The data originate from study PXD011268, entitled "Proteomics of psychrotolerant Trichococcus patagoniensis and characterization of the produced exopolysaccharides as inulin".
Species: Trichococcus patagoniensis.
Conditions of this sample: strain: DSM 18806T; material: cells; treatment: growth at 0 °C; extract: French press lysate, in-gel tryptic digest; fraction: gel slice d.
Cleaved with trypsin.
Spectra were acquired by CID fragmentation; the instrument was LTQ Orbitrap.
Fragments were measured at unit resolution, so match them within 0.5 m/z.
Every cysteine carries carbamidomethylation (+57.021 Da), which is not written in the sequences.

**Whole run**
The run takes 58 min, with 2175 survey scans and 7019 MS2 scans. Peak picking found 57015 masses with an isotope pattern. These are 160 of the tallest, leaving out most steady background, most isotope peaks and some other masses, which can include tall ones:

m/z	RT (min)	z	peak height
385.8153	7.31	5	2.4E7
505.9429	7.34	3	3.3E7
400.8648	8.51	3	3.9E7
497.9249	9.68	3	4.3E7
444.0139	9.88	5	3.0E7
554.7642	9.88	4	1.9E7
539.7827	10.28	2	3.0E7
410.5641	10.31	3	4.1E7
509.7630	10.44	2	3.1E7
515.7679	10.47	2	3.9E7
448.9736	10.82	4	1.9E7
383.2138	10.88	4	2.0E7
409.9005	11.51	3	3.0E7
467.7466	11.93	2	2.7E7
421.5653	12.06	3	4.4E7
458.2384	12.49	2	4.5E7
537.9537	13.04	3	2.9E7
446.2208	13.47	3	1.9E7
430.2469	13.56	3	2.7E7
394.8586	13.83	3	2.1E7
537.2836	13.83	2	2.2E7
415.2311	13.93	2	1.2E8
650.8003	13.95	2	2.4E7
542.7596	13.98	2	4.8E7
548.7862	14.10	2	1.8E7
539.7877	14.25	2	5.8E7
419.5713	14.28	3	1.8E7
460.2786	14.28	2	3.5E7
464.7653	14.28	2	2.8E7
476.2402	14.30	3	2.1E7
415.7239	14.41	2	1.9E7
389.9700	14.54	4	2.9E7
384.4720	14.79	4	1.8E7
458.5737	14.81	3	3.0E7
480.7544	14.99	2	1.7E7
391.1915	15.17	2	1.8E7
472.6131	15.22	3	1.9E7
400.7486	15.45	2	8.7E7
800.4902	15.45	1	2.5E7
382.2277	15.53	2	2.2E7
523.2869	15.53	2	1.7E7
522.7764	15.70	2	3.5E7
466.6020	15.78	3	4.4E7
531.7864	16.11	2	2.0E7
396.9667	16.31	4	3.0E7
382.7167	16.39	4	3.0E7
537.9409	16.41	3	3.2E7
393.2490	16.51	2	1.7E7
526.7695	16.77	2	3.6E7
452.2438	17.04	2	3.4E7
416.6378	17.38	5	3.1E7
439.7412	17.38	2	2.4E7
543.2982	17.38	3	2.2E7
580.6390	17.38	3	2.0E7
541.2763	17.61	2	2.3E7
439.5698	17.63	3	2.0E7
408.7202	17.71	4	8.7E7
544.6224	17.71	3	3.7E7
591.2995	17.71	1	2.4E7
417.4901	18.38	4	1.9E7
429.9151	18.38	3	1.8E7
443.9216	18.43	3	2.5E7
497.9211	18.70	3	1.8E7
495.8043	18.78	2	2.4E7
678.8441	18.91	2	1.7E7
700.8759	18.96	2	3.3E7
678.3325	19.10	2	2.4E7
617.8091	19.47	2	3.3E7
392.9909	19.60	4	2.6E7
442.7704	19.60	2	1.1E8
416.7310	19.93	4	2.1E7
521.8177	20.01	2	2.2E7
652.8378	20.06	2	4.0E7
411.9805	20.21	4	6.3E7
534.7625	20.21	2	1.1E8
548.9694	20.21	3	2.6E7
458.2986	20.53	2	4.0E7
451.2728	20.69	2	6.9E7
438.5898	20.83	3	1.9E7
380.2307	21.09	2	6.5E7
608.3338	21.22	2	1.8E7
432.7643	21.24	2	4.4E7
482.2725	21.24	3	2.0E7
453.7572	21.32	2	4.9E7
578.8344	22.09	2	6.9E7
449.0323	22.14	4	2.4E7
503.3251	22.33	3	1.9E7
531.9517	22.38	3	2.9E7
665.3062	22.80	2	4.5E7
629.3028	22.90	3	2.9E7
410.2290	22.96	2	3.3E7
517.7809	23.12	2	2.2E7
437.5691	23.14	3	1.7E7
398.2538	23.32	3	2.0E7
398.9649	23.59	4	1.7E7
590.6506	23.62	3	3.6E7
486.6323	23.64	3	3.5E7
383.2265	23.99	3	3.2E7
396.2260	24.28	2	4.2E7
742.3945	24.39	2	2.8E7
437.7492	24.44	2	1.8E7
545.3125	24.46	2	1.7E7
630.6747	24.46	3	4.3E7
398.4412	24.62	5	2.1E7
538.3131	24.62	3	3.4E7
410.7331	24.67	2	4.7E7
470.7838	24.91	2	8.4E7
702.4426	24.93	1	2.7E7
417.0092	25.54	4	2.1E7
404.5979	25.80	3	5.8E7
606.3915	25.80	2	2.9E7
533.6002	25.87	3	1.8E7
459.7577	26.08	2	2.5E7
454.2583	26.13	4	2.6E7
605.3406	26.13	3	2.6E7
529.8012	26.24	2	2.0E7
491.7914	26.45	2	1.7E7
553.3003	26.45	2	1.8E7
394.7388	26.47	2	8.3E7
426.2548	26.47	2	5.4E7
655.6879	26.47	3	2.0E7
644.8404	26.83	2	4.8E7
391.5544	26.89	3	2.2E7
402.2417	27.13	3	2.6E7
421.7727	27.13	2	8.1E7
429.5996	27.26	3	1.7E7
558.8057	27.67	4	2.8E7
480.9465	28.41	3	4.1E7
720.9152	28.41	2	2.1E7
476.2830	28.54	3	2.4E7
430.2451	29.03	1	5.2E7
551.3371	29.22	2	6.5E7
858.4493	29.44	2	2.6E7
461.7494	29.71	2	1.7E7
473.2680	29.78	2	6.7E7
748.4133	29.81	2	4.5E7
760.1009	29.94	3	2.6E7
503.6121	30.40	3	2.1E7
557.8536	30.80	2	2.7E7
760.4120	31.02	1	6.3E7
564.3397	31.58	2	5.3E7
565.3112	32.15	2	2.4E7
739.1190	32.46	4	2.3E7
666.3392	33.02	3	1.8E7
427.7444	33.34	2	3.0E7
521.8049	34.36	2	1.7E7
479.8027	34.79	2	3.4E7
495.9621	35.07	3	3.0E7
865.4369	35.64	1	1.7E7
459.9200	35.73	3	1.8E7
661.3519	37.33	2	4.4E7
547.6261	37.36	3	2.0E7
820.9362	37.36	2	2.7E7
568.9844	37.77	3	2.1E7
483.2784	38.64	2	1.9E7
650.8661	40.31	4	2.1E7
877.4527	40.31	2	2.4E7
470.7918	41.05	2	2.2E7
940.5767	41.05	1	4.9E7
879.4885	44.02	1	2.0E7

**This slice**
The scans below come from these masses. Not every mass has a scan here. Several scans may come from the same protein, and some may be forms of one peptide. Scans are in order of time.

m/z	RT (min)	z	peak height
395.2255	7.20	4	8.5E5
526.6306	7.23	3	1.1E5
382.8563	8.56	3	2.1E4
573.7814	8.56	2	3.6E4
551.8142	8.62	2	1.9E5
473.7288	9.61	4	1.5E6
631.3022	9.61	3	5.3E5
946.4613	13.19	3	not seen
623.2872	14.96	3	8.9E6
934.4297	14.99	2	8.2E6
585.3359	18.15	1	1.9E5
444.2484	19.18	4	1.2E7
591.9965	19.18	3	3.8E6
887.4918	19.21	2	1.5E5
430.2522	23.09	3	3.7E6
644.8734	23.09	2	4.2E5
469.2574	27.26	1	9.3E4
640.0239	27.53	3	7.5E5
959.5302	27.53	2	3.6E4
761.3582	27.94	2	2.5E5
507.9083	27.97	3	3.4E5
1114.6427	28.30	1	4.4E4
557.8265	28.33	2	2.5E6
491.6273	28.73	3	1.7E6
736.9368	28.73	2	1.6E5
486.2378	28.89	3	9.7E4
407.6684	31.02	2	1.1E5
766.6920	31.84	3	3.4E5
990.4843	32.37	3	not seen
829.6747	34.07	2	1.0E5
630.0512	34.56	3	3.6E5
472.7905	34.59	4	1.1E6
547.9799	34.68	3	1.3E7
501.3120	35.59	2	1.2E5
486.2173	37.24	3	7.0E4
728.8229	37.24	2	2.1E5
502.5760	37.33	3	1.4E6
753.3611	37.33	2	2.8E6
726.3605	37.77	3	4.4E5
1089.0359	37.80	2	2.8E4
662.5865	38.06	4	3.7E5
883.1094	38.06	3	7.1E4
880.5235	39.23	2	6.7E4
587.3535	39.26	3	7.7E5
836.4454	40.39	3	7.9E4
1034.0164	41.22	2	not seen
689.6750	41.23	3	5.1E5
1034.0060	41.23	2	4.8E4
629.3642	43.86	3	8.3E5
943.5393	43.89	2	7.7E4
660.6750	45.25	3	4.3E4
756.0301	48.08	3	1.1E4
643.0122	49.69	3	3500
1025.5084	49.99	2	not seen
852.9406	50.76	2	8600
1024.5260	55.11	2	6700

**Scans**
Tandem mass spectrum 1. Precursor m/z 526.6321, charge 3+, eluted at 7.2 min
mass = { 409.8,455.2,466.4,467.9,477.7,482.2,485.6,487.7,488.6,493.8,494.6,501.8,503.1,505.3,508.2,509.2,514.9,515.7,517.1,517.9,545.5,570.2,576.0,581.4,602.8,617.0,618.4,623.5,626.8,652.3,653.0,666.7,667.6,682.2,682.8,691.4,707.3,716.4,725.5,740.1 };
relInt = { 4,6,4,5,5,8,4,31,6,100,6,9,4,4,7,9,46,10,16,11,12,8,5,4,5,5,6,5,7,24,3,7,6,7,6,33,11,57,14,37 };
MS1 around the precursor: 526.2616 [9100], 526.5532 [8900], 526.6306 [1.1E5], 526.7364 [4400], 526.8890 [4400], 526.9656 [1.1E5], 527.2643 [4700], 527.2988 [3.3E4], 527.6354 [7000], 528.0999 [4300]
Explained peaks: y14+++ = 493.8; b14++ = 716.4; y14++ = 740.1; y13++ = 691.4; b13++ = 652.3; b9++ = 517.1; y6+ = 545.5; b14-H2O++ = 707.3; y10++ = 501.8; y11++ = 570.2
Match: VPELHKNNTGAAAKK
Certainty: 0.99
Protein: Glycine zipper family protein (C8U37_10576, A0A2T5IMX6)

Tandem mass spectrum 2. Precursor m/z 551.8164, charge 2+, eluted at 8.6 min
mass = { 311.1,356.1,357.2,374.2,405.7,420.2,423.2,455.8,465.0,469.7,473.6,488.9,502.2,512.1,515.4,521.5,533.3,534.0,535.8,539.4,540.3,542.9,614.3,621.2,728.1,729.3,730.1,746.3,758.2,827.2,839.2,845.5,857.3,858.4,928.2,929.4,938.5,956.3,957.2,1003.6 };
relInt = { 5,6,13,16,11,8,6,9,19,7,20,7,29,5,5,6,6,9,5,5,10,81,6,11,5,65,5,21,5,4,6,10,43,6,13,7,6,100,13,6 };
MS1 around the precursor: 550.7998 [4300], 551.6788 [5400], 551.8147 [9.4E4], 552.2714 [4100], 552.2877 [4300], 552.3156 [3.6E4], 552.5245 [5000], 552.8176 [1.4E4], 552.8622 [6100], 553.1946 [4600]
Explained peaks: b9+ = 956.3; p-H2O++ = 542.9; b7+ = 729.3; b8+ = 857.3; y9++ = 502.2; y6+ = 746.3; y8++ = 473.6; y3+ = 374.2; b9+ isotope = 957.2; b4+ = 357.2; y7+ = 845.5; y7++ = 423.2; b9-H2O+ = 938.5; b6+ = 614.3; y3-H2O+ = 356.1; y9+ = 1003.6; b8+ isotope = 858.4
Match: VGTVTRDQVK
Certainty: 0.99
Protein: Large ribosomal subunit protein uL11 (rplK, A0A2T5IJA7)

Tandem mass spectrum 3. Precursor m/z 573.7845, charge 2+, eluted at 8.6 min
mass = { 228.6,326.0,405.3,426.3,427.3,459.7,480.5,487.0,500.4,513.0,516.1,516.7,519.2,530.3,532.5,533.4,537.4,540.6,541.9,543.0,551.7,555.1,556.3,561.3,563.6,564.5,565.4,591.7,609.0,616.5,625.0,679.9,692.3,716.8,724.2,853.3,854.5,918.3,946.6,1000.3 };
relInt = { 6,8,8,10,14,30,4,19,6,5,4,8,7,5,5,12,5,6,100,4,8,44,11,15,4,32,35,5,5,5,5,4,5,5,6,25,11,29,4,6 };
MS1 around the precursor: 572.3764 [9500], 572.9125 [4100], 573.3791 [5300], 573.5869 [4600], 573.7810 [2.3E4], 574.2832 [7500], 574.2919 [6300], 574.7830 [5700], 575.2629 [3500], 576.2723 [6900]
Explained peaks: p-H2O++ = 564.5; y7++ = 459.7; y7+ = 918.3; b7+ = 853.3; b7++ = 427.3; b7+ isotope = 854.5; b3+ = 326.0; y8++ = 516.7; y4-NH3+ = 519.2; b8+ = 1000.3; b6+ = 724.2; y5+ = 692.3
Match: NNPERLEM[+15.9949]K
Certainty: 0.99
Protein: Large ribosomal subunit protein bL33 (rpmG, A0A2T5IQ46)

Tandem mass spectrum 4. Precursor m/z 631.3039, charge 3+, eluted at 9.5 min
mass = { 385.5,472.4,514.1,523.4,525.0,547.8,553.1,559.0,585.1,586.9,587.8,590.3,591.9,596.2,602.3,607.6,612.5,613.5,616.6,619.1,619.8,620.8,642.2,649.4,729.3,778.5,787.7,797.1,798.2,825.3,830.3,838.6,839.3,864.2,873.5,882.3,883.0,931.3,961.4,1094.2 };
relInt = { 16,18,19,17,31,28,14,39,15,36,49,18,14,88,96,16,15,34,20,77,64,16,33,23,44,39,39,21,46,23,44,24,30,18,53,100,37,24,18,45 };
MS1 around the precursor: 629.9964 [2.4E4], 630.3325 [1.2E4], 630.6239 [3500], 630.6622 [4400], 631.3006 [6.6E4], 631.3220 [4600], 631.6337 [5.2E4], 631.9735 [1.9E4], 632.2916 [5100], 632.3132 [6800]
Explained peaks: y17++ = 882.3; b6+ = 602.3; b17+++ = 596.2; b8+ = 798.2; y8+ = 830.3; y7+ = 729.3; y6+ = 642.2; y16++ = 839.3; y10++ = 547.8; y9+ = 931.3; b16++ = 825.3; b15++ = 797.1; b9+ = 961.4; y5+ = 585.1
Match: KSTGNNPVYTTSGERGHS
Certainty: 0.99
Protein: General stress protein 13 (C8U37_112117, A0A2T5IJ48)

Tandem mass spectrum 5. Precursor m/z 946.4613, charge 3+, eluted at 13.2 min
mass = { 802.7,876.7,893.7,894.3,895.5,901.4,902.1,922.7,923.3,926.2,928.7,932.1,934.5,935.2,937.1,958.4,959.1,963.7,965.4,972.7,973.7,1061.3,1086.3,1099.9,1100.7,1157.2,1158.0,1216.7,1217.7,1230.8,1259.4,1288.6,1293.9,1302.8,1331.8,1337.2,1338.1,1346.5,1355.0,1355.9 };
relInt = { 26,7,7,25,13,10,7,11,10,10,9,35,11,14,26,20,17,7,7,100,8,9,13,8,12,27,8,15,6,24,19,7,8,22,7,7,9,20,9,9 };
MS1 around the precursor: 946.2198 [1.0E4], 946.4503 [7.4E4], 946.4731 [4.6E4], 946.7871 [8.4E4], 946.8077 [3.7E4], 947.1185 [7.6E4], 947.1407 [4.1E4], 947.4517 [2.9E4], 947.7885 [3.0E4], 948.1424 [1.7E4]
Explained peaks: b19++ = 972.7; b23++ = 1157.2; b18++ = 937.1; y9+ = 894.3; b24++ = 1230.8; b26++ = 1302.8; b27++ = 1346.5; y9+ isotope = 895.5; y20++ = 934.5; b17++ = 901.4; y22++ = 1061.3; y10+ = 965.4; b27-H2O++ = 1337.2
Match: TTTEQRPRETGAGSSNQAAPSANFGSSK
Certainty: 0.90
Protein: Single-stranded DNA-binding protein (C8U37_11359, A0A2T5IIM9)

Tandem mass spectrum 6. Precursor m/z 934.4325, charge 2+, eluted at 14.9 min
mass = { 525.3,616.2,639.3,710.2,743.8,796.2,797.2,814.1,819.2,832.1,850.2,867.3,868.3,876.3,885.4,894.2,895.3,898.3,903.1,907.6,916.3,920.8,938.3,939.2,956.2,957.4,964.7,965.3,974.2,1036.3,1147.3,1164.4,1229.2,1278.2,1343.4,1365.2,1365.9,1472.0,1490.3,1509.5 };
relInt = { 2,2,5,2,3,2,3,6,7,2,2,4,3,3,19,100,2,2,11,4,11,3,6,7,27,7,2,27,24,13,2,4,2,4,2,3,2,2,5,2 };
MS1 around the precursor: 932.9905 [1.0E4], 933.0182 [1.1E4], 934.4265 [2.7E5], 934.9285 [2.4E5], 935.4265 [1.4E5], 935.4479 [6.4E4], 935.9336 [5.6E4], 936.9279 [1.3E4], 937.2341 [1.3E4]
Explained peaks: y9+ = 894.2; y10+ = 965.3; b11-H2O+ = 956.2; b11+ = 974.2; y11+ = 1036.3; b10+ = 903.1; y18++ = 819.2; b11-H2O+ isotope = 957.4; b9-H2O+ = 814.1; y6+ = 639.3; y12+ = 1164.4; y9-H2O+ = 876.3; y8+ = 797.2; b15+ = 1343.4; y16+ = 1509.5; b9+ = 832.1; y9+ isotope = 895.3; y7+ = 710.2; y12-NH3+ = 1147.3
Match: ETGAGSSNQAAPSANFGSSK
Certainty: 0.99
Protein: Single-stranded DNA-binding protein (C8U37_11359, A0A2T5IIM9)

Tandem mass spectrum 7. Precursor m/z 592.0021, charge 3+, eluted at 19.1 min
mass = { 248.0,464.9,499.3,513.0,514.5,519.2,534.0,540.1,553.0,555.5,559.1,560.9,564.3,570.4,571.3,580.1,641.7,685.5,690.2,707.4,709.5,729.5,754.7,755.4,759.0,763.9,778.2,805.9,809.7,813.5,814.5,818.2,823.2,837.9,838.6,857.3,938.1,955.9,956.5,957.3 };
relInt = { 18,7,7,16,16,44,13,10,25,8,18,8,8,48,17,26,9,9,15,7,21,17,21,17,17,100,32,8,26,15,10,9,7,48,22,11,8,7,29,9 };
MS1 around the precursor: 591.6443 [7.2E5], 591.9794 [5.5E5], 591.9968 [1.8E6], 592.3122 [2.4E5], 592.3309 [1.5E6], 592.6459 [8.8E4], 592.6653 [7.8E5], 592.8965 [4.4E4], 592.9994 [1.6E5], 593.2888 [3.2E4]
Compared with scan 2, the neutral mass is about 671.37 Da heavier. The peaks in common include that scan's b8+ and b9+. Moved by the same mass, divided by the ion's charge: that scan's y7++ to 759.0 (y13++ here), y8++ to 809.7 (y14++ here), y9++ to 837.9 (y15++ here).
Explained peaks: b14++ = 763.9; y15++ = 837.9; b9+ = 956.5; y14++ = 809.7; y12++ = 709.5; y15+++ = 559.1; y2+ = 248.0; y13++ = 759.0; y6+ = 690.2; b8+ = 857.3; y14+++ = 540.1
Match: VGTVTRDQVKEIAETK
Certainty: 0.99
Protein: Large ribosomal subunit protein uL11 (rplK, A0A2T5IJA7)

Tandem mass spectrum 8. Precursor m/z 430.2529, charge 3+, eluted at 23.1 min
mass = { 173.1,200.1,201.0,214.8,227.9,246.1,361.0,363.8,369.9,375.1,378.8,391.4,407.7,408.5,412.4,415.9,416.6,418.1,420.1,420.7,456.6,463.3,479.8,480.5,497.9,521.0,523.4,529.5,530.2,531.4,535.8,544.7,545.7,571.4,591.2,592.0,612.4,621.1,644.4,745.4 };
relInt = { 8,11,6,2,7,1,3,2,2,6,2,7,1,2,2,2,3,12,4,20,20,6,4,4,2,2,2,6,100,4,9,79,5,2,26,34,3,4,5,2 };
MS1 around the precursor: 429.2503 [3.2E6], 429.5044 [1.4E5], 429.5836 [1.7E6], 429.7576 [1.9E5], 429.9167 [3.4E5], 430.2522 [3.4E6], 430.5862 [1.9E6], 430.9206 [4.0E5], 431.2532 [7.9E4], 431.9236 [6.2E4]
Explained peaks: y9++ = 544.7; y9-H2O++ = 535.8; a2+ = 173.1; y8++ = 463.3; y5+ = 612.4
Match: SLYTVIRATHK
Certainty: 0.99
Protein: Small ribosomal subunit protein uS10 (rpsJ, A0A2T5IPA1)

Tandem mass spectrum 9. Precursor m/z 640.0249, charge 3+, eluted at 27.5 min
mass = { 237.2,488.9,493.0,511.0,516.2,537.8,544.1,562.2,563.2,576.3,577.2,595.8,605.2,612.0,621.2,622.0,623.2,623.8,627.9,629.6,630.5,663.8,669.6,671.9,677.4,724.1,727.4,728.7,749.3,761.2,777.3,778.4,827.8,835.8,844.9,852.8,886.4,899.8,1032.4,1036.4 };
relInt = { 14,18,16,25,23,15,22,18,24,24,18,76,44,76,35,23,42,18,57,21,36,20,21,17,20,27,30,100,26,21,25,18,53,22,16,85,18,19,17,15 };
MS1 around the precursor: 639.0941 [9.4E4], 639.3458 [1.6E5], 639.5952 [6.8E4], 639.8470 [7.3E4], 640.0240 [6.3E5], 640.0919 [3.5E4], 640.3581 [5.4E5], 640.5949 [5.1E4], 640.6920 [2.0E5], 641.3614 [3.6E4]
Explained peaks: y16++ = 852.8; b12++ = 621.2; y14++ = 724.1; y5+ = 576.3; b16++ = 835.8; y6+ = 677.4; b17++ = 886.4; b13++ = 671.9; b9++ = 493.0
Match: VNEEGLKITGVTTSIQTK
Certainty: 0.99
Protein: Ribose-5-phosphate isomerase A (rpiA, A0A2T5IMT2)

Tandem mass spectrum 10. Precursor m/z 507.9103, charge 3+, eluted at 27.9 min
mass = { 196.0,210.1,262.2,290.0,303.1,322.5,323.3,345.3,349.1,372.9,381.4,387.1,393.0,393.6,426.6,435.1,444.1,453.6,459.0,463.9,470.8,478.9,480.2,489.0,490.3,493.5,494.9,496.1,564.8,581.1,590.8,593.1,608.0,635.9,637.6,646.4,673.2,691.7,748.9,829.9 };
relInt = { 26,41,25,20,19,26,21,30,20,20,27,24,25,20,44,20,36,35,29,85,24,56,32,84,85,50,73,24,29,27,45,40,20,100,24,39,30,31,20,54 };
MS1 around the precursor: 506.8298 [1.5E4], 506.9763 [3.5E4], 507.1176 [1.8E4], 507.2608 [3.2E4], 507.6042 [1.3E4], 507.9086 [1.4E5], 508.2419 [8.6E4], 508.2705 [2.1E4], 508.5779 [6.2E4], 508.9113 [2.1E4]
Explained peaks: y4+ = 463.9; y5+ = 593.1; y12++ = 646.4; b4+ = 459.0; y3+ = 393.0; b7-H2O++ = 349.1
Match: MVDLNAADVEAAM[+15.9949]R
Certainty: 0.90
Protein: Large ribosomal subunit protein uL11 (rplK, A0A2T5IJA7)

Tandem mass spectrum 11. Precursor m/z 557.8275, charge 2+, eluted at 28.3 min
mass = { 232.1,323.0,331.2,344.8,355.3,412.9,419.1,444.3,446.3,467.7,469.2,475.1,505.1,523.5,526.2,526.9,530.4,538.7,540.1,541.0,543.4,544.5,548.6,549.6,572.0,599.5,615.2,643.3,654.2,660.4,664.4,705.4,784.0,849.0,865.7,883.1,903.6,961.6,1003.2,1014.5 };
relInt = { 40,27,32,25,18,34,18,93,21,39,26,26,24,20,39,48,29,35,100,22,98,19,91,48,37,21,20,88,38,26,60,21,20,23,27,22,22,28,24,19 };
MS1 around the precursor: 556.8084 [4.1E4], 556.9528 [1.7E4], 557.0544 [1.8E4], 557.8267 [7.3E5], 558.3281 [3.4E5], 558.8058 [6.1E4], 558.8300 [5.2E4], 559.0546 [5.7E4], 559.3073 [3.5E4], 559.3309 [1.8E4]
Explained peaks: y5+ = 543.4; y4+ = 444.3; p-H2O++ = 548.6; y2+ = 232.1; y3+ = 331.2; y5+ isotope = 544.5
Match: MINNVVLVGR
Certainty: 0.90
Protein: Single-stranded DNA-binding protein (C8U37_11359, A0A2T5IIM9)

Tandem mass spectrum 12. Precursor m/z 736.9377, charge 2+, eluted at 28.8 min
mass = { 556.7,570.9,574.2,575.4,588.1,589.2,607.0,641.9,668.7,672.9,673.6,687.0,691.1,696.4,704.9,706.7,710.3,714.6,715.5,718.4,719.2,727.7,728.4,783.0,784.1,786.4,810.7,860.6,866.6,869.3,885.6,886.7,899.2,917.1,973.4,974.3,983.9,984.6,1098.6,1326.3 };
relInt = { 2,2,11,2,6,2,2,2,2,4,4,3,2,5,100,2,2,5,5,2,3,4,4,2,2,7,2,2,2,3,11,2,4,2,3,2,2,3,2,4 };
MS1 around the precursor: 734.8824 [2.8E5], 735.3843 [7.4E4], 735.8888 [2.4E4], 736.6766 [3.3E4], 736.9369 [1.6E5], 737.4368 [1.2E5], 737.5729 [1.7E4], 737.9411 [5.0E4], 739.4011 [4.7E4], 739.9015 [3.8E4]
Explained peaks: y8+ = 885.6; y5+ = 574.2; y7+ = 786.4; b5+ = 588.1; b8+ = 899.2; y9+ = 984.6; y8+ isotope = 886.7; y11++ = 607.0; b5+ isotope = 589.2; y5+ isotope = 575.4
Match: M[+15.9949]INNVVLVGRLTK
Certainty: 0.90
Could also be: M[+15.9949]INNVVLVGRITK 0.05
I/L variants: identical fragment masses.
Protein: Single-stranded DNA-binding protein (C8U37_11359, A0A2T5IIM9)

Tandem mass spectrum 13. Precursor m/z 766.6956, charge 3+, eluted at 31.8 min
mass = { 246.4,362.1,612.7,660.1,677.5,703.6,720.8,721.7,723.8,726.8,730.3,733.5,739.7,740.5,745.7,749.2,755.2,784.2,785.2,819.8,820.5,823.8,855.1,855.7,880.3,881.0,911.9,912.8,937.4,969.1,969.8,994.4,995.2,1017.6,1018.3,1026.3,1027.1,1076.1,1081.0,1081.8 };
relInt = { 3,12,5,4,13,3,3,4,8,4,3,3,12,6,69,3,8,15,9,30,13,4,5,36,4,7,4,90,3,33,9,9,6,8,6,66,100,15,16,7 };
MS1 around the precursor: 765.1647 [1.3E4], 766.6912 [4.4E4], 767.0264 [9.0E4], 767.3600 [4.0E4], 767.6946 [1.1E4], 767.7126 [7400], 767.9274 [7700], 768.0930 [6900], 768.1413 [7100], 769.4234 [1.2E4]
Explained peaks: y17++ = 912.8; y19++ = 1026.3; y16++ = 855.7; y18++ = 969.1; y15++ = 819.8; y14++ = 784.2; y20++ = 1076.1; y12++ = 677.5; b3+ = 362.1; y19-H2O++ = 1017.6; y11++ = 612.7; y13++ = 726.8
Match: M[+15.9949]VDLNAADVEAAMRM[+31.9898]VEGTAR
Certainty: 0.50
Could also be: M[+15.9949]VDLNAADVEAAM[+31.9898]RMVEGTAR 0.35
The peaks do not settle the modification site.
Protein: Large ribosomal subunit protein uL11 (rplK, A0A2T5IJA7)

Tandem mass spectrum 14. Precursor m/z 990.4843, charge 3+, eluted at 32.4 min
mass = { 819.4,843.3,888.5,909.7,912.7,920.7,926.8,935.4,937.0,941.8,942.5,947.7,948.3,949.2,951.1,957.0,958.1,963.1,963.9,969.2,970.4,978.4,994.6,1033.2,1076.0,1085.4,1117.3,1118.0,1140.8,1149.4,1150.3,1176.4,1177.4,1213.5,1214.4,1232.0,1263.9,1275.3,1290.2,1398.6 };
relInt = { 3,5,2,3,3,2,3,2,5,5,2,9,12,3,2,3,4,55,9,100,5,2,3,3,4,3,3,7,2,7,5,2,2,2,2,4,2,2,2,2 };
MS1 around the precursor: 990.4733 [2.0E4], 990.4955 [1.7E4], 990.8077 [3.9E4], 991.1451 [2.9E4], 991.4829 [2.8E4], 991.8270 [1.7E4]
Explained peaks: y18++ = 969.2; y26+++ = 947.7; y20++ = 1076.0; y17++ = 912.7; b7+ = 819.4
Match: EIAETKM[+15.9949]VDLNAADVEAAMRM[+31.9898]VEGTAR
Certainty: 0.20
Could also be: EIAETKM[+15.9949]VDLNAADVEAAM[+31.9898]RMVEGTAR 0.15
The peaks do not settle the modification site.
Protein: Large ribosomal subunit protein uL11 (rplK, A0A2T5IJA7), if the peptide is right

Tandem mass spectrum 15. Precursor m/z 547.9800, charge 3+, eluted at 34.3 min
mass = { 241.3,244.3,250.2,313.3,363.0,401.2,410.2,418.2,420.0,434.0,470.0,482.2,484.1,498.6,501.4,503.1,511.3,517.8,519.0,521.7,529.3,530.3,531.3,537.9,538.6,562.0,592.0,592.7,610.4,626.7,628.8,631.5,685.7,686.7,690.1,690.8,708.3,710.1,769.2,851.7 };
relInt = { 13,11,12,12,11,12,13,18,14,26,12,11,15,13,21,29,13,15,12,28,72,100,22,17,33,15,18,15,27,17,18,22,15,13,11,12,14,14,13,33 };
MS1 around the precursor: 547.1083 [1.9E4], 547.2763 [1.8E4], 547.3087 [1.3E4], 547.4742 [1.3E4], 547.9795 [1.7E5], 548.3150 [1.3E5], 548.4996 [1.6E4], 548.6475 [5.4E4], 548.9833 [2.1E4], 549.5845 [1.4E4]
Explained peaks: nothing assigned
Match: unknown

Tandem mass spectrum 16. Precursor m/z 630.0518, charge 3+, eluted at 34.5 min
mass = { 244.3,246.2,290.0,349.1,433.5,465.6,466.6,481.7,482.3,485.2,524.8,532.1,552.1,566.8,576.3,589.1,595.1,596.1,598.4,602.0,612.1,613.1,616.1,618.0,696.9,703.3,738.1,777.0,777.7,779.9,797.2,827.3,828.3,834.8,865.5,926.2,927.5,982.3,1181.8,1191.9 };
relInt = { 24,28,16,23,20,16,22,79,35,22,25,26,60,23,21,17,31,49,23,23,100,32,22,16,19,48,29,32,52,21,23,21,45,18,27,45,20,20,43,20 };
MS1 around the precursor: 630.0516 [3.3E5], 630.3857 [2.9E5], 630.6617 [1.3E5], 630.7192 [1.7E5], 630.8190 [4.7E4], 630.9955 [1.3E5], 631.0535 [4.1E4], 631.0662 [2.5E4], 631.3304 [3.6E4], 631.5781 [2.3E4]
Explained peaks: y9++ = 481.7; y13++ = 703.3; b8+ = 926.2; y14++ = 777.0; y8+ = 865.5; y10++ = 532.1; a7+ = 797.2; y15++ = 827.3; y8++ = 433.5
Match: SFTFITKTPPAPVLLKK
Certainty: 0.99
Protein: Large ribosomal subunit protein uL11 (rplK, A0A2T5IJA7)

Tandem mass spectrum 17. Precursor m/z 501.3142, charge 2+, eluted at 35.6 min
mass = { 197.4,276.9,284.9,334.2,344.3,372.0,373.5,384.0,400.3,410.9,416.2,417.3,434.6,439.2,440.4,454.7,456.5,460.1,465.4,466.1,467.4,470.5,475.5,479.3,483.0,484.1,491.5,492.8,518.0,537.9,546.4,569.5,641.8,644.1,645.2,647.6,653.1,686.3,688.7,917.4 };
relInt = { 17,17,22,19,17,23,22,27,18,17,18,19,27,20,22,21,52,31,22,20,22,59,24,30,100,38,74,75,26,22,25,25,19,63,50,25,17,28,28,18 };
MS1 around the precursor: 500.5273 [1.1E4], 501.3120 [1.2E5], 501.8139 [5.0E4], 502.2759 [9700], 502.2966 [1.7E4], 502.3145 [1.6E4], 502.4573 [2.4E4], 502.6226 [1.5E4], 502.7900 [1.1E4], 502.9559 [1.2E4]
Explained peaks: nothing assigned
Match: no confident match

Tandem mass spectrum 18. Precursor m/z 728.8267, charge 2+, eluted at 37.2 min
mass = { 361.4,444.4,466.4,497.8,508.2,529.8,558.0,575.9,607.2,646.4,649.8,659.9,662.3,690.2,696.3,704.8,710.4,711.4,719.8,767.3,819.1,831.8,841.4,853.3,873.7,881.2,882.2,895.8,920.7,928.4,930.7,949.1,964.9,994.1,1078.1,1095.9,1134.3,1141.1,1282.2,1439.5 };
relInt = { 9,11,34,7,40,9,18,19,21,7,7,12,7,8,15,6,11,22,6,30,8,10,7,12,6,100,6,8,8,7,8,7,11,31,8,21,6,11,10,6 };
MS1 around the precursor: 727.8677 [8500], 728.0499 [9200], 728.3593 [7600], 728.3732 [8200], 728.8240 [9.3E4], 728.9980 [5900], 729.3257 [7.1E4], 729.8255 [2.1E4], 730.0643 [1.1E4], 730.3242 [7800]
Explained peaks: y6+ = 881.2; y3+ = 508.2; y7+ = 994.1; y5+ = 767.3; y4+ = 607.2; b5+ = 575.9; b5-H2O+ = 558.0; y8+ = 1141.1; b10+ = 1282.2; b6+ = 690.2; b9-H2O+ = 1078.1; y7++ = 497.8; b8+ = 949.1; y6+ isotope = 882.2; p-H2O++ = 719.8
Match: EADFINCVM[+15.9949]WR
Certainty: 0.99
Protein: Single-stranded DNA-binding protein (C8U37_11359, A0A2T5IIM9)

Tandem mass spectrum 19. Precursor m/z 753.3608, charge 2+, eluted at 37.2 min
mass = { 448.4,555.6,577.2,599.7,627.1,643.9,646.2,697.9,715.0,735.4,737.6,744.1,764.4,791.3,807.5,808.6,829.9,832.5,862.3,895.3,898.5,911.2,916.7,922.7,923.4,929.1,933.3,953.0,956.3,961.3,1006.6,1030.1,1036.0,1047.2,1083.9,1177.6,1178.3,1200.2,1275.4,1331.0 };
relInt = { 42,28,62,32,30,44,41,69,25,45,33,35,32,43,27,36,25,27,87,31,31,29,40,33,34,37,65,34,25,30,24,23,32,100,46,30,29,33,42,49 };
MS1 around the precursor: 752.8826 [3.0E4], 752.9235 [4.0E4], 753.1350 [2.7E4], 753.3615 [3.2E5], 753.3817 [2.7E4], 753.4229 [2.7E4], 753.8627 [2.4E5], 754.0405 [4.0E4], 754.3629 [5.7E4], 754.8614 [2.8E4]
Explained peaks: y10+ = 1047.2; y8+ = 862.3; y9+ = 933.3; y5+ = 577.2; b6+ = 643.9; y7+ = 791.3; y12+ = 1275.4; p-H2O++ = 744.1; b12+ = 1200.2; b6-NH3+ = 627.1; b9-H2O+ = 911.2; b7+ = 715.0
Match: MVDLNAADVEAAMR
Certainty: 0.99
Protein: Large ribosomal subunit protein uL11 (rplK, A0A2T5IJA7)

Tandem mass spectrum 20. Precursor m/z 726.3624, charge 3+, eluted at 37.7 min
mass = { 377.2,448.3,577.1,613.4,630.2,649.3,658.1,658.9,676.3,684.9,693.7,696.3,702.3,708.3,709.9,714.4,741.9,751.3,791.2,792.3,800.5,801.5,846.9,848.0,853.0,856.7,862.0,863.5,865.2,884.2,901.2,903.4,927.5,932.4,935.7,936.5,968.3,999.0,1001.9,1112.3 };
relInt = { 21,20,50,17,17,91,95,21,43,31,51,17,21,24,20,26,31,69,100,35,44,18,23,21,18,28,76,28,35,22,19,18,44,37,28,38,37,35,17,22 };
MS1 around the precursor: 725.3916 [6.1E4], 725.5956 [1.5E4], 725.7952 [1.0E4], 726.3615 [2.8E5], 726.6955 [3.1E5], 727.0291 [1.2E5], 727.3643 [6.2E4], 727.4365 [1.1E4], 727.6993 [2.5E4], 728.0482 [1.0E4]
Explained peaks: y7+ = 791.2; b12++ = 658.1; b12-H2O++ = 649.3; b14++ = 751.3; b13++ = 693.7; y5+ = 577.1; b18-H2O++ = 927.5; b15++ = 800.5; y6+ = 676.3; b18++ = 936.5; y17++ = 932.4; y18++ = 968.3; y7+ isotope = 792.3; b16++ = 865.2; b13-H2O++ = 684.9; b8-H2O+ = 884.2; y3+ = 377.2; y4+ = 448.3; b17++ = 901.2; b19++ = 1001.9
Match: EIAETKMVDLNAADVEAAMR
Certainty: 0.99
Protein: Large ribosomal subunit protein uL11 (rplK, A0A2T5IJA7)

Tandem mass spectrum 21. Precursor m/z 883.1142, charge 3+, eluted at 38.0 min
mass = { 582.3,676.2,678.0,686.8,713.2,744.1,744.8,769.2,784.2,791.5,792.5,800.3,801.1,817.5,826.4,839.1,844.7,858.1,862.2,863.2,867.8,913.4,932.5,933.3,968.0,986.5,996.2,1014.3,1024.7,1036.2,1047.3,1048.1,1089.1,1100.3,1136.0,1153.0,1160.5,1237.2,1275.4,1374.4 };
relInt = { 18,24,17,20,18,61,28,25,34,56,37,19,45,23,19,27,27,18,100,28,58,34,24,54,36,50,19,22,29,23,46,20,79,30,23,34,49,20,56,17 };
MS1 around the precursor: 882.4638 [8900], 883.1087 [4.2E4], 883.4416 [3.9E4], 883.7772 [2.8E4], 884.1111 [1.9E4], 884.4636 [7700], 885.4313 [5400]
Relative to scan 20, the neutral mass is about 470.26 Da heavier. The peaks in common include scan 20's y6+, y17++ and y18++. Moved by the same mass, divided by the ion's charge: scan 20's b14++ to 986.5 (b18++ here), b16++ to 1100.3 (b20++ here), b17++ to 1136.0 (b21++ here), b19++ to 1237.2 (b23++ here), y5+ to 1047.3 (y10+ here).
Explained peaks: y8+ = 862.2; y20++ = 1089.1; b13++ = 744.1; y16++ = 867.8; y12+ = 1275.4; y9+ = 933.3; b18++ = 986.5; y11+ = 1160.5; y10+ = 1047.3; b14++ = 801.1; y18++ = 968.0; y21++ = 1153.0; b8+ = 913.4; b7+ = 784.2; b20++ = 1100.3; y19++ = 1024.7; y8+ isotope = 863.2; y23+++ = 844.7; y21+++ = 769.2; y6+ = 676.2; y17++ = 932.5; b19++ = 1036.2; y15++ = 817.5; b21++ = 1136.0; b9+ = 1014.3; b23++ = 1237.2; y10+ isotope = 1048.1; b12++ = 686.8; b9-H2O+ = 996.2; b15++ = 858.1; b6+ = 713.2; y13+ = 1374.4
Match: DQVKEIAETKMVDLNAADVEAAMR
Certainty: 0.99
Protein: Large ribosomal subunit protein uL11 (rplK, A0A2T5IJA7)

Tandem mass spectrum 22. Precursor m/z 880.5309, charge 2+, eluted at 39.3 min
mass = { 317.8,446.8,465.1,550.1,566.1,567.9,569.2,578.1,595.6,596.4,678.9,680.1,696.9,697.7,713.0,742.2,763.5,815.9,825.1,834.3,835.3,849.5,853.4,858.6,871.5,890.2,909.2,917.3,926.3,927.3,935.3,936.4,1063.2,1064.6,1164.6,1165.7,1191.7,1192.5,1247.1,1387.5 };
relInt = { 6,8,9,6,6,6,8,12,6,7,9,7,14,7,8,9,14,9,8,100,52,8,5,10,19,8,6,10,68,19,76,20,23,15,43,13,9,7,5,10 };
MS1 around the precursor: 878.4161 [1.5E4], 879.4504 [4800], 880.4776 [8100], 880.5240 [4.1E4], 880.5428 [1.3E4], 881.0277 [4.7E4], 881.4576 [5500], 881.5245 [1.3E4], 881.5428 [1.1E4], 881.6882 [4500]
Against scan 16, the neutral mass is about 128.09 Da lighter. Shared peaks include that scan's b8+. Moved by the same mass, divided by the ion's charge: that scan's y14++ to 713.0 (y13++ here), y15++ to 763.5 (y14++ here).
Explained peaks: y8+ = 834.3; y9+ = 935.3; b8+ = 926.3; y8+ isotope = 835.3; y11+ = 1164.6; y10+ = 1063.2; y9+ isotope = 936.4; b8+ isotope = 927.3; p-H2O++ = 871.5; b6+ = 696.9; y14++ = 763.5; y11+ isotope = 1165.7; b5-H2O+ = 578.1; y9-H2O+ = 917.3; b13+ = 1387.5; b6-H2O+ = 678.9; b4-H2O+ = 465.1; y5+ = 569.2; b7+ = 825.1; y13++ = 713.0; b6+ isotope = 697.7; b3-H2O+ = 317.8; a5+ = 567.9; b8-NH3+ = 909.2
Match: SFTFITKTPPAPVLLK
Certainty: 0.99
Protein: Large ribosomal subunit protein uL11 (rplK, A0A2T5IJA7)

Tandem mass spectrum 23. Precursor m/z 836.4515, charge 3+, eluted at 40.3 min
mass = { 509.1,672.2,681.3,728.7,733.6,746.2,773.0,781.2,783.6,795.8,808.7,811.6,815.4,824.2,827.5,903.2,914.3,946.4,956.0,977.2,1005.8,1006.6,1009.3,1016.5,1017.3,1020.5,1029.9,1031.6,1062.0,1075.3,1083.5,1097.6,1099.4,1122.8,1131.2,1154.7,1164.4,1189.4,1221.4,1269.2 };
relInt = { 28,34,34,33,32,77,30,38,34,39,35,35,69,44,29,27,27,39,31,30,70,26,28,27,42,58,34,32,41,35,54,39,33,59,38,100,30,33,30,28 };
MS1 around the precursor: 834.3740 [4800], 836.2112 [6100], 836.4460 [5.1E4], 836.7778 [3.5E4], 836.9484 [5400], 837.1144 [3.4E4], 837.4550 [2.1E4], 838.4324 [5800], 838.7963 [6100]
Explained peaks: y22++ = 1154.7; b14++ = 746.2; y10+ = 1017.3; y9+ = 946.4; y16++ = 795.8; b15++ = 781.2; b21++ = 1075.3; b13++ = 672.2; y11+ = 1164.4; y12+ = 1221.4; y10++ = 509.1
Match: QAALLYEQLAGKGFADDGTQALVK
Certainty: 0.90
Protein: 3-hydroxyisobutyrate dehydrogenase (C8U37_10194, A0A2T5IR08)

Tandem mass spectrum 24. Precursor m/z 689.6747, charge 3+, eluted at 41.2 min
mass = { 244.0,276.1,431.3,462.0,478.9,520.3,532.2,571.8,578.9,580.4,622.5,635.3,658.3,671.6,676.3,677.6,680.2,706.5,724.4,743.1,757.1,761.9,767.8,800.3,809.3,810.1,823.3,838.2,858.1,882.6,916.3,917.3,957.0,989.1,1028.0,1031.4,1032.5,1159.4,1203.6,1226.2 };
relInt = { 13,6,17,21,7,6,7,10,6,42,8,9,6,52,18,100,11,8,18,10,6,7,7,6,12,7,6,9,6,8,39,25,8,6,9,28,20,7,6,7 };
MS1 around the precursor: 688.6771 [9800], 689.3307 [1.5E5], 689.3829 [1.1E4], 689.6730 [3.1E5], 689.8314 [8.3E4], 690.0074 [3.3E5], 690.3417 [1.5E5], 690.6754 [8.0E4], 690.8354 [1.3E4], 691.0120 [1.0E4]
Explained peaks: y7+ = 676.3; y4+ = 431.3; b17-H2O++ = 838.2; b16-H2O++ = 810.1; y5+ = 532.2; y15++ = 761.9; y8+ = 823.3; y10++ = 520.3
Match: QVSTELVEAAESFGSTGAQR
Certainty: 0.90
Protein: Glycine betaine/proline transport system permease protein/glycine betaine/proline transport system substrate-binding protein (C8U37_11059, A0A2T5IJZ7)

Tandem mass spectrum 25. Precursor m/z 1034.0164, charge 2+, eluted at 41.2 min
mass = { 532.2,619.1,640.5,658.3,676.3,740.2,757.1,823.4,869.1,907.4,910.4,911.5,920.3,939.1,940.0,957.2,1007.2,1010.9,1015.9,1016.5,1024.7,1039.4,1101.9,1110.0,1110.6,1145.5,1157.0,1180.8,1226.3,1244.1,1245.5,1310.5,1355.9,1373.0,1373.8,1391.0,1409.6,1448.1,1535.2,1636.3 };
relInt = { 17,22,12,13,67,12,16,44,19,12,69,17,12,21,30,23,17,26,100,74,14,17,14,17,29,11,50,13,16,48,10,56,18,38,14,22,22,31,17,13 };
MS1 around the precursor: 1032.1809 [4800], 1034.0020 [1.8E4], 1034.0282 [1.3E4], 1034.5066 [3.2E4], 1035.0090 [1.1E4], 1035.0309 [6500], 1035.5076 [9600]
The same neutral mass as scan 24, in a different charge state and at about the same time. Recurring here: scan 24's y5+, y7+ and y8+.
Explained peaks: y9+ = 910.4; y7+ = 676.3; y13+ = 1310.5; y8+ = 823.4; y11+ = 1110.6; y6+ = 619.1; y14+ = 1409.6; y5+ = 532.2; y10+ = 1039.4; y9+ isotope = 911.5; p-H2O++ = 1024.7; b6+ = 658.3; b7-NH3+ = 740.2; y18++ = 920.3
Match: QVSTELVEAAESFGSTGAQR
Certainty: 0.99
Protein: Glycine betaine/proline transport system permease protein/glycine betaine/proline transport system substrate-binding protein (C8U37_11059, A0A2T5IJZ7)

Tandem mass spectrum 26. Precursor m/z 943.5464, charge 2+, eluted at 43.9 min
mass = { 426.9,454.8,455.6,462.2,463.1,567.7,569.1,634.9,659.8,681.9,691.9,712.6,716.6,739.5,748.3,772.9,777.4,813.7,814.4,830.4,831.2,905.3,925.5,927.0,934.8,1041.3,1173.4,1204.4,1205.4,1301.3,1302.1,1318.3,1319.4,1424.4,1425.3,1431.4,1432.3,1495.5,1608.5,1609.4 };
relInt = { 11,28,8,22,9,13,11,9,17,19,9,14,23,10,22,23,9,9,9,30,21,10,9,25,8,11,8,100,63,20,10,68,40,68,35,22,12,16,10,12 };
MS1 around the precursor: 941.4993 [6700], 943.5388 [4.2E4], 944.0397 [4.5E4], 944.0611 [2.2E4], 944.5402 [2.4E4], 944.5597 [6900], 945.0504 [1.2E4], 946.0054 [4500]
Explained peaks: y11+ = 1204.4; y12+ = 1318.3; b13+ = 1424.4; y11+ isotope = 1205.4; y12+ isotope = 1319.4; b13+ isotope = 1425.3; y15++ = 830.4; y13++ = 716.6; y14++ = 772.9; y13+ = 1431.4; y4+ = 462.2; b14++ = 748.3; y12-NH3+ = 1301.3; y12++ = 659.8; b14+ = 1495.5; b13++ = 712.6; b15+ isotope = 1609.4; y13+ isotope = 1432.3; a4+ = 426.9; b15+ = 1608.5; y8+ = 905.3; y7+ = 777.4; y4+ isotope = 463.1
Match: LIDIINPTTKTVDALMK
Certainty: 0.99
Protein: Small ribosomal subunit protein uS10 (rpsJ, A0A2T5IPA1)

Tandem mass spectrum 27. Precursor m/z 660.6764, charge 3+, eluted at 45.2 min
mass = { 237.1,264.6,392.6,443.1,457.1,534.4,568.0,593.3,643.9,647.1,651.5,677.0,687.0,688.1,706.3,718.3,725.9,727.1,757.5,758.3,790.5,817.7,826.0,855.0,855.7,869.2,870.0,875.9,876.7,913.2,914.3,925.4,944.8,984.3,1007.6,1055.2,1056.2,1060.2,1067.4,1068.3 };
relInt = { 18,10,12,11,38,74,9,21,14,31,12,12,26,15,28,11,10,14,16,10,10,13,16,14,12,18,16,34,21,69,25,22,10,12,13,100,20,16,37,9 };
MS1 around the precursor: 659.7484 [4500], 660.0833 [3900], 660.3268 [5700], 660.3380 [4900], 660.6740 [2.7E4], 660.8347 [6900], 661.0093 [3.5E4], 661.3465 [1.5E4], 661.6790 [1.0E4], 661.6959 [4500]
Explained peaks: y9++ = 534.4; b8+ = 913.2; b8++ = 457.1; y9+ = 1067.4; y11++ = 647.1; b6+ = 687.0; b8+ isotope = 914.3; b6+ isotope = 688.1; b15++ = 855.0; b7++ = 392.6; y9+ isotope = 1068.3
Match: M[+15.9949]KAINLPEPFFFEAGPR
Certainty: 0.98
Protein: Carboxylesterase (C8U37_105170, A0A2T5IN70)

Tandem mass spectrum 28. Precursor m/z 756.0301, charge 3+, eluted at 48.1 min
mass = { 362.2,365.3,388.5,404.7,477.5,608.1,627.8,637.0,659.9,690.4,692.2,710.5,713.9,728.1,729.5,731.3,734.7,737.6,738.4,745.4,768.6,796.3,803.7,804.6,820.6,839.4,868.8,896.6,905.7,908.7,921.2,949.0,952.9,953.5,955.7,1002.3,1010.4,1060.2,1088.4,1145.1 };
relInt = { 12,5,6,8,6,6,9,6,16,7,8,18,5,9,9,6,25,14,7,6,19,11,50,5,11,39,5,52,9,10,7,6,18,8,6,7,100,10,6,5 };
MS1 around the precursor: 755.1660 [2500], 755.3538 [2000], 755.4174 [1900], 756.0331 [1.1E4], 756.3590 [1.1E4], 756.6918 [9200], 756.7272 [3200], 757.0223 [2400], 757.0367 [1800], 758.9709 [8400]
Explained peaks: y19++ = 1010.4; y17++ = 896.6; y15++ = 803.7; y16++ = 839.4; y14++ = 768.6; y18++ = 952.9; b3+ = 362.2; y20++ = 1060.2; b7+ = 731.3; y7-H2O+ = 745.4
Match: M[+15.9949]VDLNAADVEAAMRMVEGTAR
Certainty: 0.99
Protein: Large ribosomal subunit protein uL11 (rplK, A0A2T5IJA7)

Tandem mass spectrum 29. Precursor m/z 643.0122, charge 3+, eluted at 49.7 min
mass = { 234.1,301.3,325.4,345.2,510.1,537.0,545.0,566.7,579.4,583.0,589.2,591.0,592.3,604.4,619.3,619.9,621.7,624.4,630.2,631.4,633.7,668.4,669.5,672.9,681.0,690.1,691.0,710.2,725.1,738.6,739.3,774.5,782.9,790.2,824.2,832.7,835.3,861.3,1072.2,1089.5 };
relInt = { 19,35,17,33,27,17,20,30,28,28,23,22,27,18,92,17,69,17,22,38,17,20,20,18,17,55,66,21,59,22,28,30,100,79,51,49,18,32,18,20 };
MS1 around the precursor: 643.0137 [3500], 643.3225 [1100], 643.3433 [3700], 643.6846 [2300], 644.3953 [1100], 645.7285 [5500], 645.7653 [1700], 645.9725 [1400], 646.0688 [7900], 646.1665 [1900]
Explained peaks: b14++ = 782.9; b11++ or y11++ = 619.3; b7+ = 790.2; b6+ = 691.0; y6+ = 690.1; y15++ = 832.7; b8+ = 861.3; b5+ = 592.3; y5+ = 589.2; b12++ = 669.5; y12++ = 668.4; y2+ = 234.1
Match: VYVTEVVADNFTLLESK
Certainty: 0.99
Protein: Single-stranded DNA-binding protein (C8U37_11359, A0A2T5IIM9)

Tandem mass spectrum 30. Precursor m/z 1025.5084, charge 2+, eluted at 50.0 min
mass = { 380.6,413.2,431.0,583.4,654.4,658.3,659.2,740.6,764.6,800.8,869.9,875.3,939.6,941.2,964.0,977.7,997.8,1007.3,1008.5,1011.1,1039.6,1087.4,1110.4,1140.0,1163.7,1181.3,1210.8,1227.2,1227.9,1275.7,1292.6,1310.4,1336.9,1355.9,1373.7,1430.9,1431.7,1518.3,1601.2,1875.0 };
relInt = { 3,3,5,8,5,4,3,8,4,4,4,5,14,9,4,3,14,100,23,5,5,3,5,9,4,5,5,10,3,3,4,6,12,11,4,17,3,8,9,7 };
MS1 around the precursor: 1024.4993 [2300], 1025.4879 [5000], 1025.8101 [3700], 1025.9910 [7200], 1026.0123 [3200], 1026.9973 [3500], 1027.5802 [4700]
Explained peaks: b12+ = 1227.2; b15+ = 1518.3; y13+ = 1310.4; y11+ = 1110.4; b10+ = 1011.1; y4+ = 431.0; y12+ = 1181.3; y4-H2O+ = 413.2
Match: [-17.0265]-QVSTELVEAAESFGSTGAQR
Certainty: 0.90
Protein: Glycine betaine/proline transport system permease protein/glycine betaine/proline transport system substrate-binding protein (C8U37_11059, A0A2T5IJZ7)

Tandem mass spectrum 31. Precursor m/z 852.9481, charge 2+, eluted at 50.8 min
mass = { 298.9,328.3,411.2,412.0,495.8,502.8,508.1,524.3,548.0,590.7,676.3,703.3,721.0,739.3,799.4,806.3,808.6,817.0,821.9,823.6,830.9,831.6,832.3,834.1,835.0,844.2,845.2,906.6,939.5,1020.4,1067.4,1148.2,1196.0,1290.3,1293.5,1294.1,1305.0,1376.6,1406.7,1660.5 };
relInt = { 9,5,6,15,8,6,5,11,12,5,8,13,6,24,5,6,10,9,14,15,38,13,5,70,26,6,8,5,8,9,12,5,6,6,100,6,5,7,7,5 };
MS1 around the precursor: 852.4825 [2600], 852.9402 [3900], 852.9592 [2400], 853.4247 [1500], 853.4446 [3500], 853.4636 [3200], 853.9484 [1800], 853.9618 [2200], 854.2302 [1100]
Explained peaks: y11+ = 1293.5; b4+ = 412.0; y9+ = 1067.4; y14-H2O++ = 808.6; b3+ = 298.9; y6+ = 676.3; y12+ = 1406.7; b12+ = 1376.6; y7-NH3+ = 806.3
Match: AINLPEPFFFEAGPR
Certainty: 0.99
Protein: Carboxylesterase (C8U37_105170, A0A2T5IN70)

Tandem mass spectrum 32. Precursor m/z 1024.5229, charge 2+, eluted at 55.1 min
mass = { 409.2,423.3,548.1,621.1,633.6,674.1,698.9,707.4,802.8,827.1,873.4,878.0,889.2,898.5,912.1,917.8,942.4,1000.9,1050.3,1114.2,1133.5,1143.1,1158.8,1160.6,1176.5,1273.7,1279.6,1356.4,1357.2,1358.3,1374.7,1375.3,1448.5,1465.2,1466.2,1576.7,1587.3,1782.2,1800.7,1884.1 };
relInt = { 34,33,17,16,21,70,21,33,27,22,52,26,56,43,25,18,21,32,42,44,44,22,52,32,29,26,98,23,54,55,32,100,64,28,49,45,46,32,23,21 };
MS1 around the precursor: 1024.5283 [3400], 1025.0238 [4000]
Explained peaks: y11+ = 1279.6; y6+ = 674.1; y8+ = 889.2; b7-H2O+ = 898.5; b11+ = 1374.7; b10+ = 1273.7; b15+ = 1800.7
Match: INLLEWFNENTPDTITK
Certainty: 0.90
Protein: Uncharacterized protein (C8U37_106103, A0A2T5IMC7)

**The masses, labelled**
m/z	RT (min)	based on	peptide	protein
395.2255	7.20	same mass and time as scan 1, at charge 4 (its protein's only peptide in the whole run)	VPELHKNNTGAAAKK	Glycine zipper family protein (A0A2T5IMX6) (rests on one peptide)
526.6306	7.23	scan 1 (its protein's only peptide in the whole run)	VPELHKNNTGAAAKK	Glycine zipper family protein (A0A2T5IMX6) (rests on one peptide)
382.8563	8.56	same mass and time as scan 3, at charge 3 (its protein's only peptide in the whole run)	NNPERLEM[+15.9949]K	rpmG (rests on one peptide)
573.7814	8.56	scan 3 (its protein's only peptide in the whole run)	NNPERLEM[+15.9949]K	rpmG (rests on one peptide)
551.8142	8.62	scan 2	VGTVTRDQVK	rplK
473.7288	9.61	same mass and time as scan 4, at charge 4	KSTGNNPVYTTSGERGHS	General stress protein 13 (A0A2T5IJ48)
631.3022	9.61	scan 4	KSTGNNPVYTTSGERGHS	General stress protein 13 (A0A2T5IJ48)
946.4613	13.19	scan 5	TTTEQRPRETGAGSSNQAAPSANFGSSK	Single-stranded DNA-binding protein (A0A2T5IIM9)
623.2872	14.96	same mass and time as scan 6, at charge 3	ETGAGSSNQAAPSANFGSSK	Single-stranded DNA-binding protein (A0A2T5IIM9)
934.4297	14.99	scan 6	ETGAGSSNQAAPSANFGSSK	Single-stranded DNA-binding protein (A0A2T5IIM9)
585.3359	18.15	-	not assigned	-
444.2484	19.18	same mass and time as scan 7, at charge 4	VGTVTRDQVKEIAETK	rplK
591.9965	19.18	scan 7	VGTVTRDQVKEIAETK	rplK
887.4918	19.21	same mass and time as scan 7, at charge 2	VGTVTRDQVKEIAETK	rplK
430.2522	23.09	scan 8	SLYTVIRATHK	rpsJ
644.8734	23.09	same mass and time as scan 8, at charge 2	SLYTVIRATHK	rpsJ
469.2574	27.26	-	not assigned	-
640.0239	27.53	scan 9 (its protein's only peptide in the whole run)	VNEEGLKITGVTTSIQTK	rpiA (rests on one peptide)
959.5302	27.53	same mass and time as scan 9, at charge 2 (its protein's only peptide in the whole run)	VNEEGLKITGVTTSIQTK	rpiA (rests on one peptide)
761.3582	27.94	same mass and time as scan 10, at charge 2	MVDLNAADVEAAM[+15.9949]R	rplK
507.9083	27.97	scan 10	MVDLNAADVEAAM[+15.9949]R	rplK
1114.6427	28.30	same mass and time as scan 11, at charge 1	MINNVVLVGR	Single-stranded DNA-binding protein (A0A2T5IIM9)
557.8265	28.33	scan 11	MINNVVLVGR	Single-stranded DNA-binding protein (A0A2T5IIM9)
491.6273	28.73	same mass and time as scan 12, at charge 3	M[+15.9949]INNVVLVGRLTK	Single-stranded DNA-binding protein (A0A2T5IIM9)
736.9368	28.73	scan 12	M[+15.9949]INNVVLVGRLTK	Single-stranded DNA-binding protein (A0A2T5IIM9)
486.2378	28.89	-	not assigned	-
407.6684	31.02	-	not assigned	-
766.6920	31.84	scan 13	M[+15.9949]VDLNAADVEAAMRM[+31.9898]VEGTAR (site uncertain)	rplK
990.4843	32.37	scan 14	EIAETKM[+15.9949]VDLNAADVEAAMRM[+31.9898]VEGTAR (only a guess)	rplK, if the peptide is right
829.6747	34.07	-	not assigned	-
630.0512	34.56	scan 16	SFTFITKTPPAPVLLKK	rplK
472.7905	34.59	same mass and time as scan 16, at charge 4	SFTFITKTPPAPVLLKK	rplK
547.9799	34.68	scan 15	not assigned	-
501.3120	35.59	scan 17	not assigned	-
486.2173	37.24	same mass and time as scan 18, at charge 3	EADFINCVM[+15.9949]WR	Single-stranded DNA-binding protein (A0A2T5IIM9)
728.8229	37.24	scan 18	EADFINCVM[+15.9949]WR	Single-stranded DNA-binding protein (A0A2T5IIM9)
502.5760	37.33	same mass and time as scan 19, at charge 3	MVDLNAADVEAAMR	rplK
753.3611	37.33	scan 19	MVDLNAADVEAAMR	rplK
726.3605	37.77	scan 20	EIAETKMVDLNAADVEAAMR	rplK
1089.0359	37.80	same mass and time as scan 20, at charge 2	EIAETKMVDLNAADVEAAMR	rplK
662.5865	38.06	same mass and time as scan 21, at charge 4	DQVKEIAETKMVDLNAADVEAAMR	rplK
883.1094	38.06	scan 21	DQVKEIAETKMVDLNAADVEAAMR	rplK
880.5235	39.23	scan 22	SFTFITKTPPAPVLLK	rplK
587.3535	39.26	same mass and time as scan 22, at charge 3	SFTFITKTPPAPVLLK	rplK
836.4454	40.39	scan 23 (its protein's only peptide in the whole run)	QAALLYEQLAGKGFADDGTQALVK	3-hydroxyisobutyrate dehydrogenase (A0A2T5IR08) (rests on one peptide)
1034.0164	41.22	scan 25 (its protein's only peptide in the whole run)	QVSTELVEAAESFGSTGAQR	Glycine betaine/proline transport system permease protein/glycine betaine/proline transport system substrate-binding protein (A0A2T5IJZ7) (rests on one peptide)
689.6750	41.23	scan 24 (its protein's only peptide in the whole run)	QVSTELVEAAESFGSTGAQR	Glycine betaine/proline transport system permease protein/glycine betaine/proline transport system substrate-binding protein (A0A2T5IJZ7) (rests on one peptide)
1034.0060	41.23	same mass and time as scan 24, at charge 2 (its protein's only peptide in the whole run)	QVSTELVEAAESFGSTGAQR	Glycine betaine/proline transport system permease protein/glycine betaine/proline transport system substrate-binding protein (A0A2T5IJZ7) (rests on one peptide)
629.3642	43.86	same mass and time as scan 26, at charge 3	LIDIINPTTKTVDALMK	rpsJ
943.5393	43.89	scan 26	LIDIINPTTKTVDALMK	rpsJ
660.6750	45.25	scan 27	M[+15.9949]KAINLPEPFFFEAGPR	Carboxylesterase (A0A2T5IN70)
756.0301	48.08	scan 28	M[+15.9949]VDLNAADVEAAMRMVEGTAR	rplK
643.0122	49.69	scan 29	VYVTEVVADNFTLLESK	Single-stranded DNA-binding protein (A0A2T5IIM9)
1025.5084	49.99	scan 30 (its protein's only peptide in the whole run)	[-17.0265]-QVSTELVEAAESFGSTGAQR	Glycine betaine/proline transport system permease protein/glycine betaine/proline transport system substrate-binding protein (A0A2T5IJZ7) (rests on one peptide)
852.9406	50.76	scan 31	AINLPEPFFFEAGPR	Carboxylesterase (A0A2T5IN70)
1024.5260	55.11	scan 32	INLLEWFNENTPDTITK	Uncharacterized protein (A0A2T5IMC7)

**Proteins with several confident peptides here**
- Scans 2, 7, 10, 13, 16, 19, 20, 21, 22 and 28: 8 peptides of Large ribosomal subunit protein uL11 (rplK, A0A2T5IJA7). These scans cover residues 65-81 and 97-133 of its 141 residues. Scan 14 may belong here too.
- Scans 5, 6, 11, 12, 18 and 29: 6 peptides of Single-stranded DNA-binding protein (C8U37_11359, A0A2T5IIM9). These scans cover residues 1-13, 45-55 and 90-134 of its 183 residues.
- Scans 8 and 26: 2 peptides of Small ribosomal subunit protein uS10 (rpsJ, A0A2T5IPA1). These scans cover residues 47-57 and 73-89 of its 102 residues.
- Scans 27 and 31: 2 peptides of Carboxylesterase (C8U37_105170, A0A2T5IN70). These scans cover residues 1-17 of its 252 residues.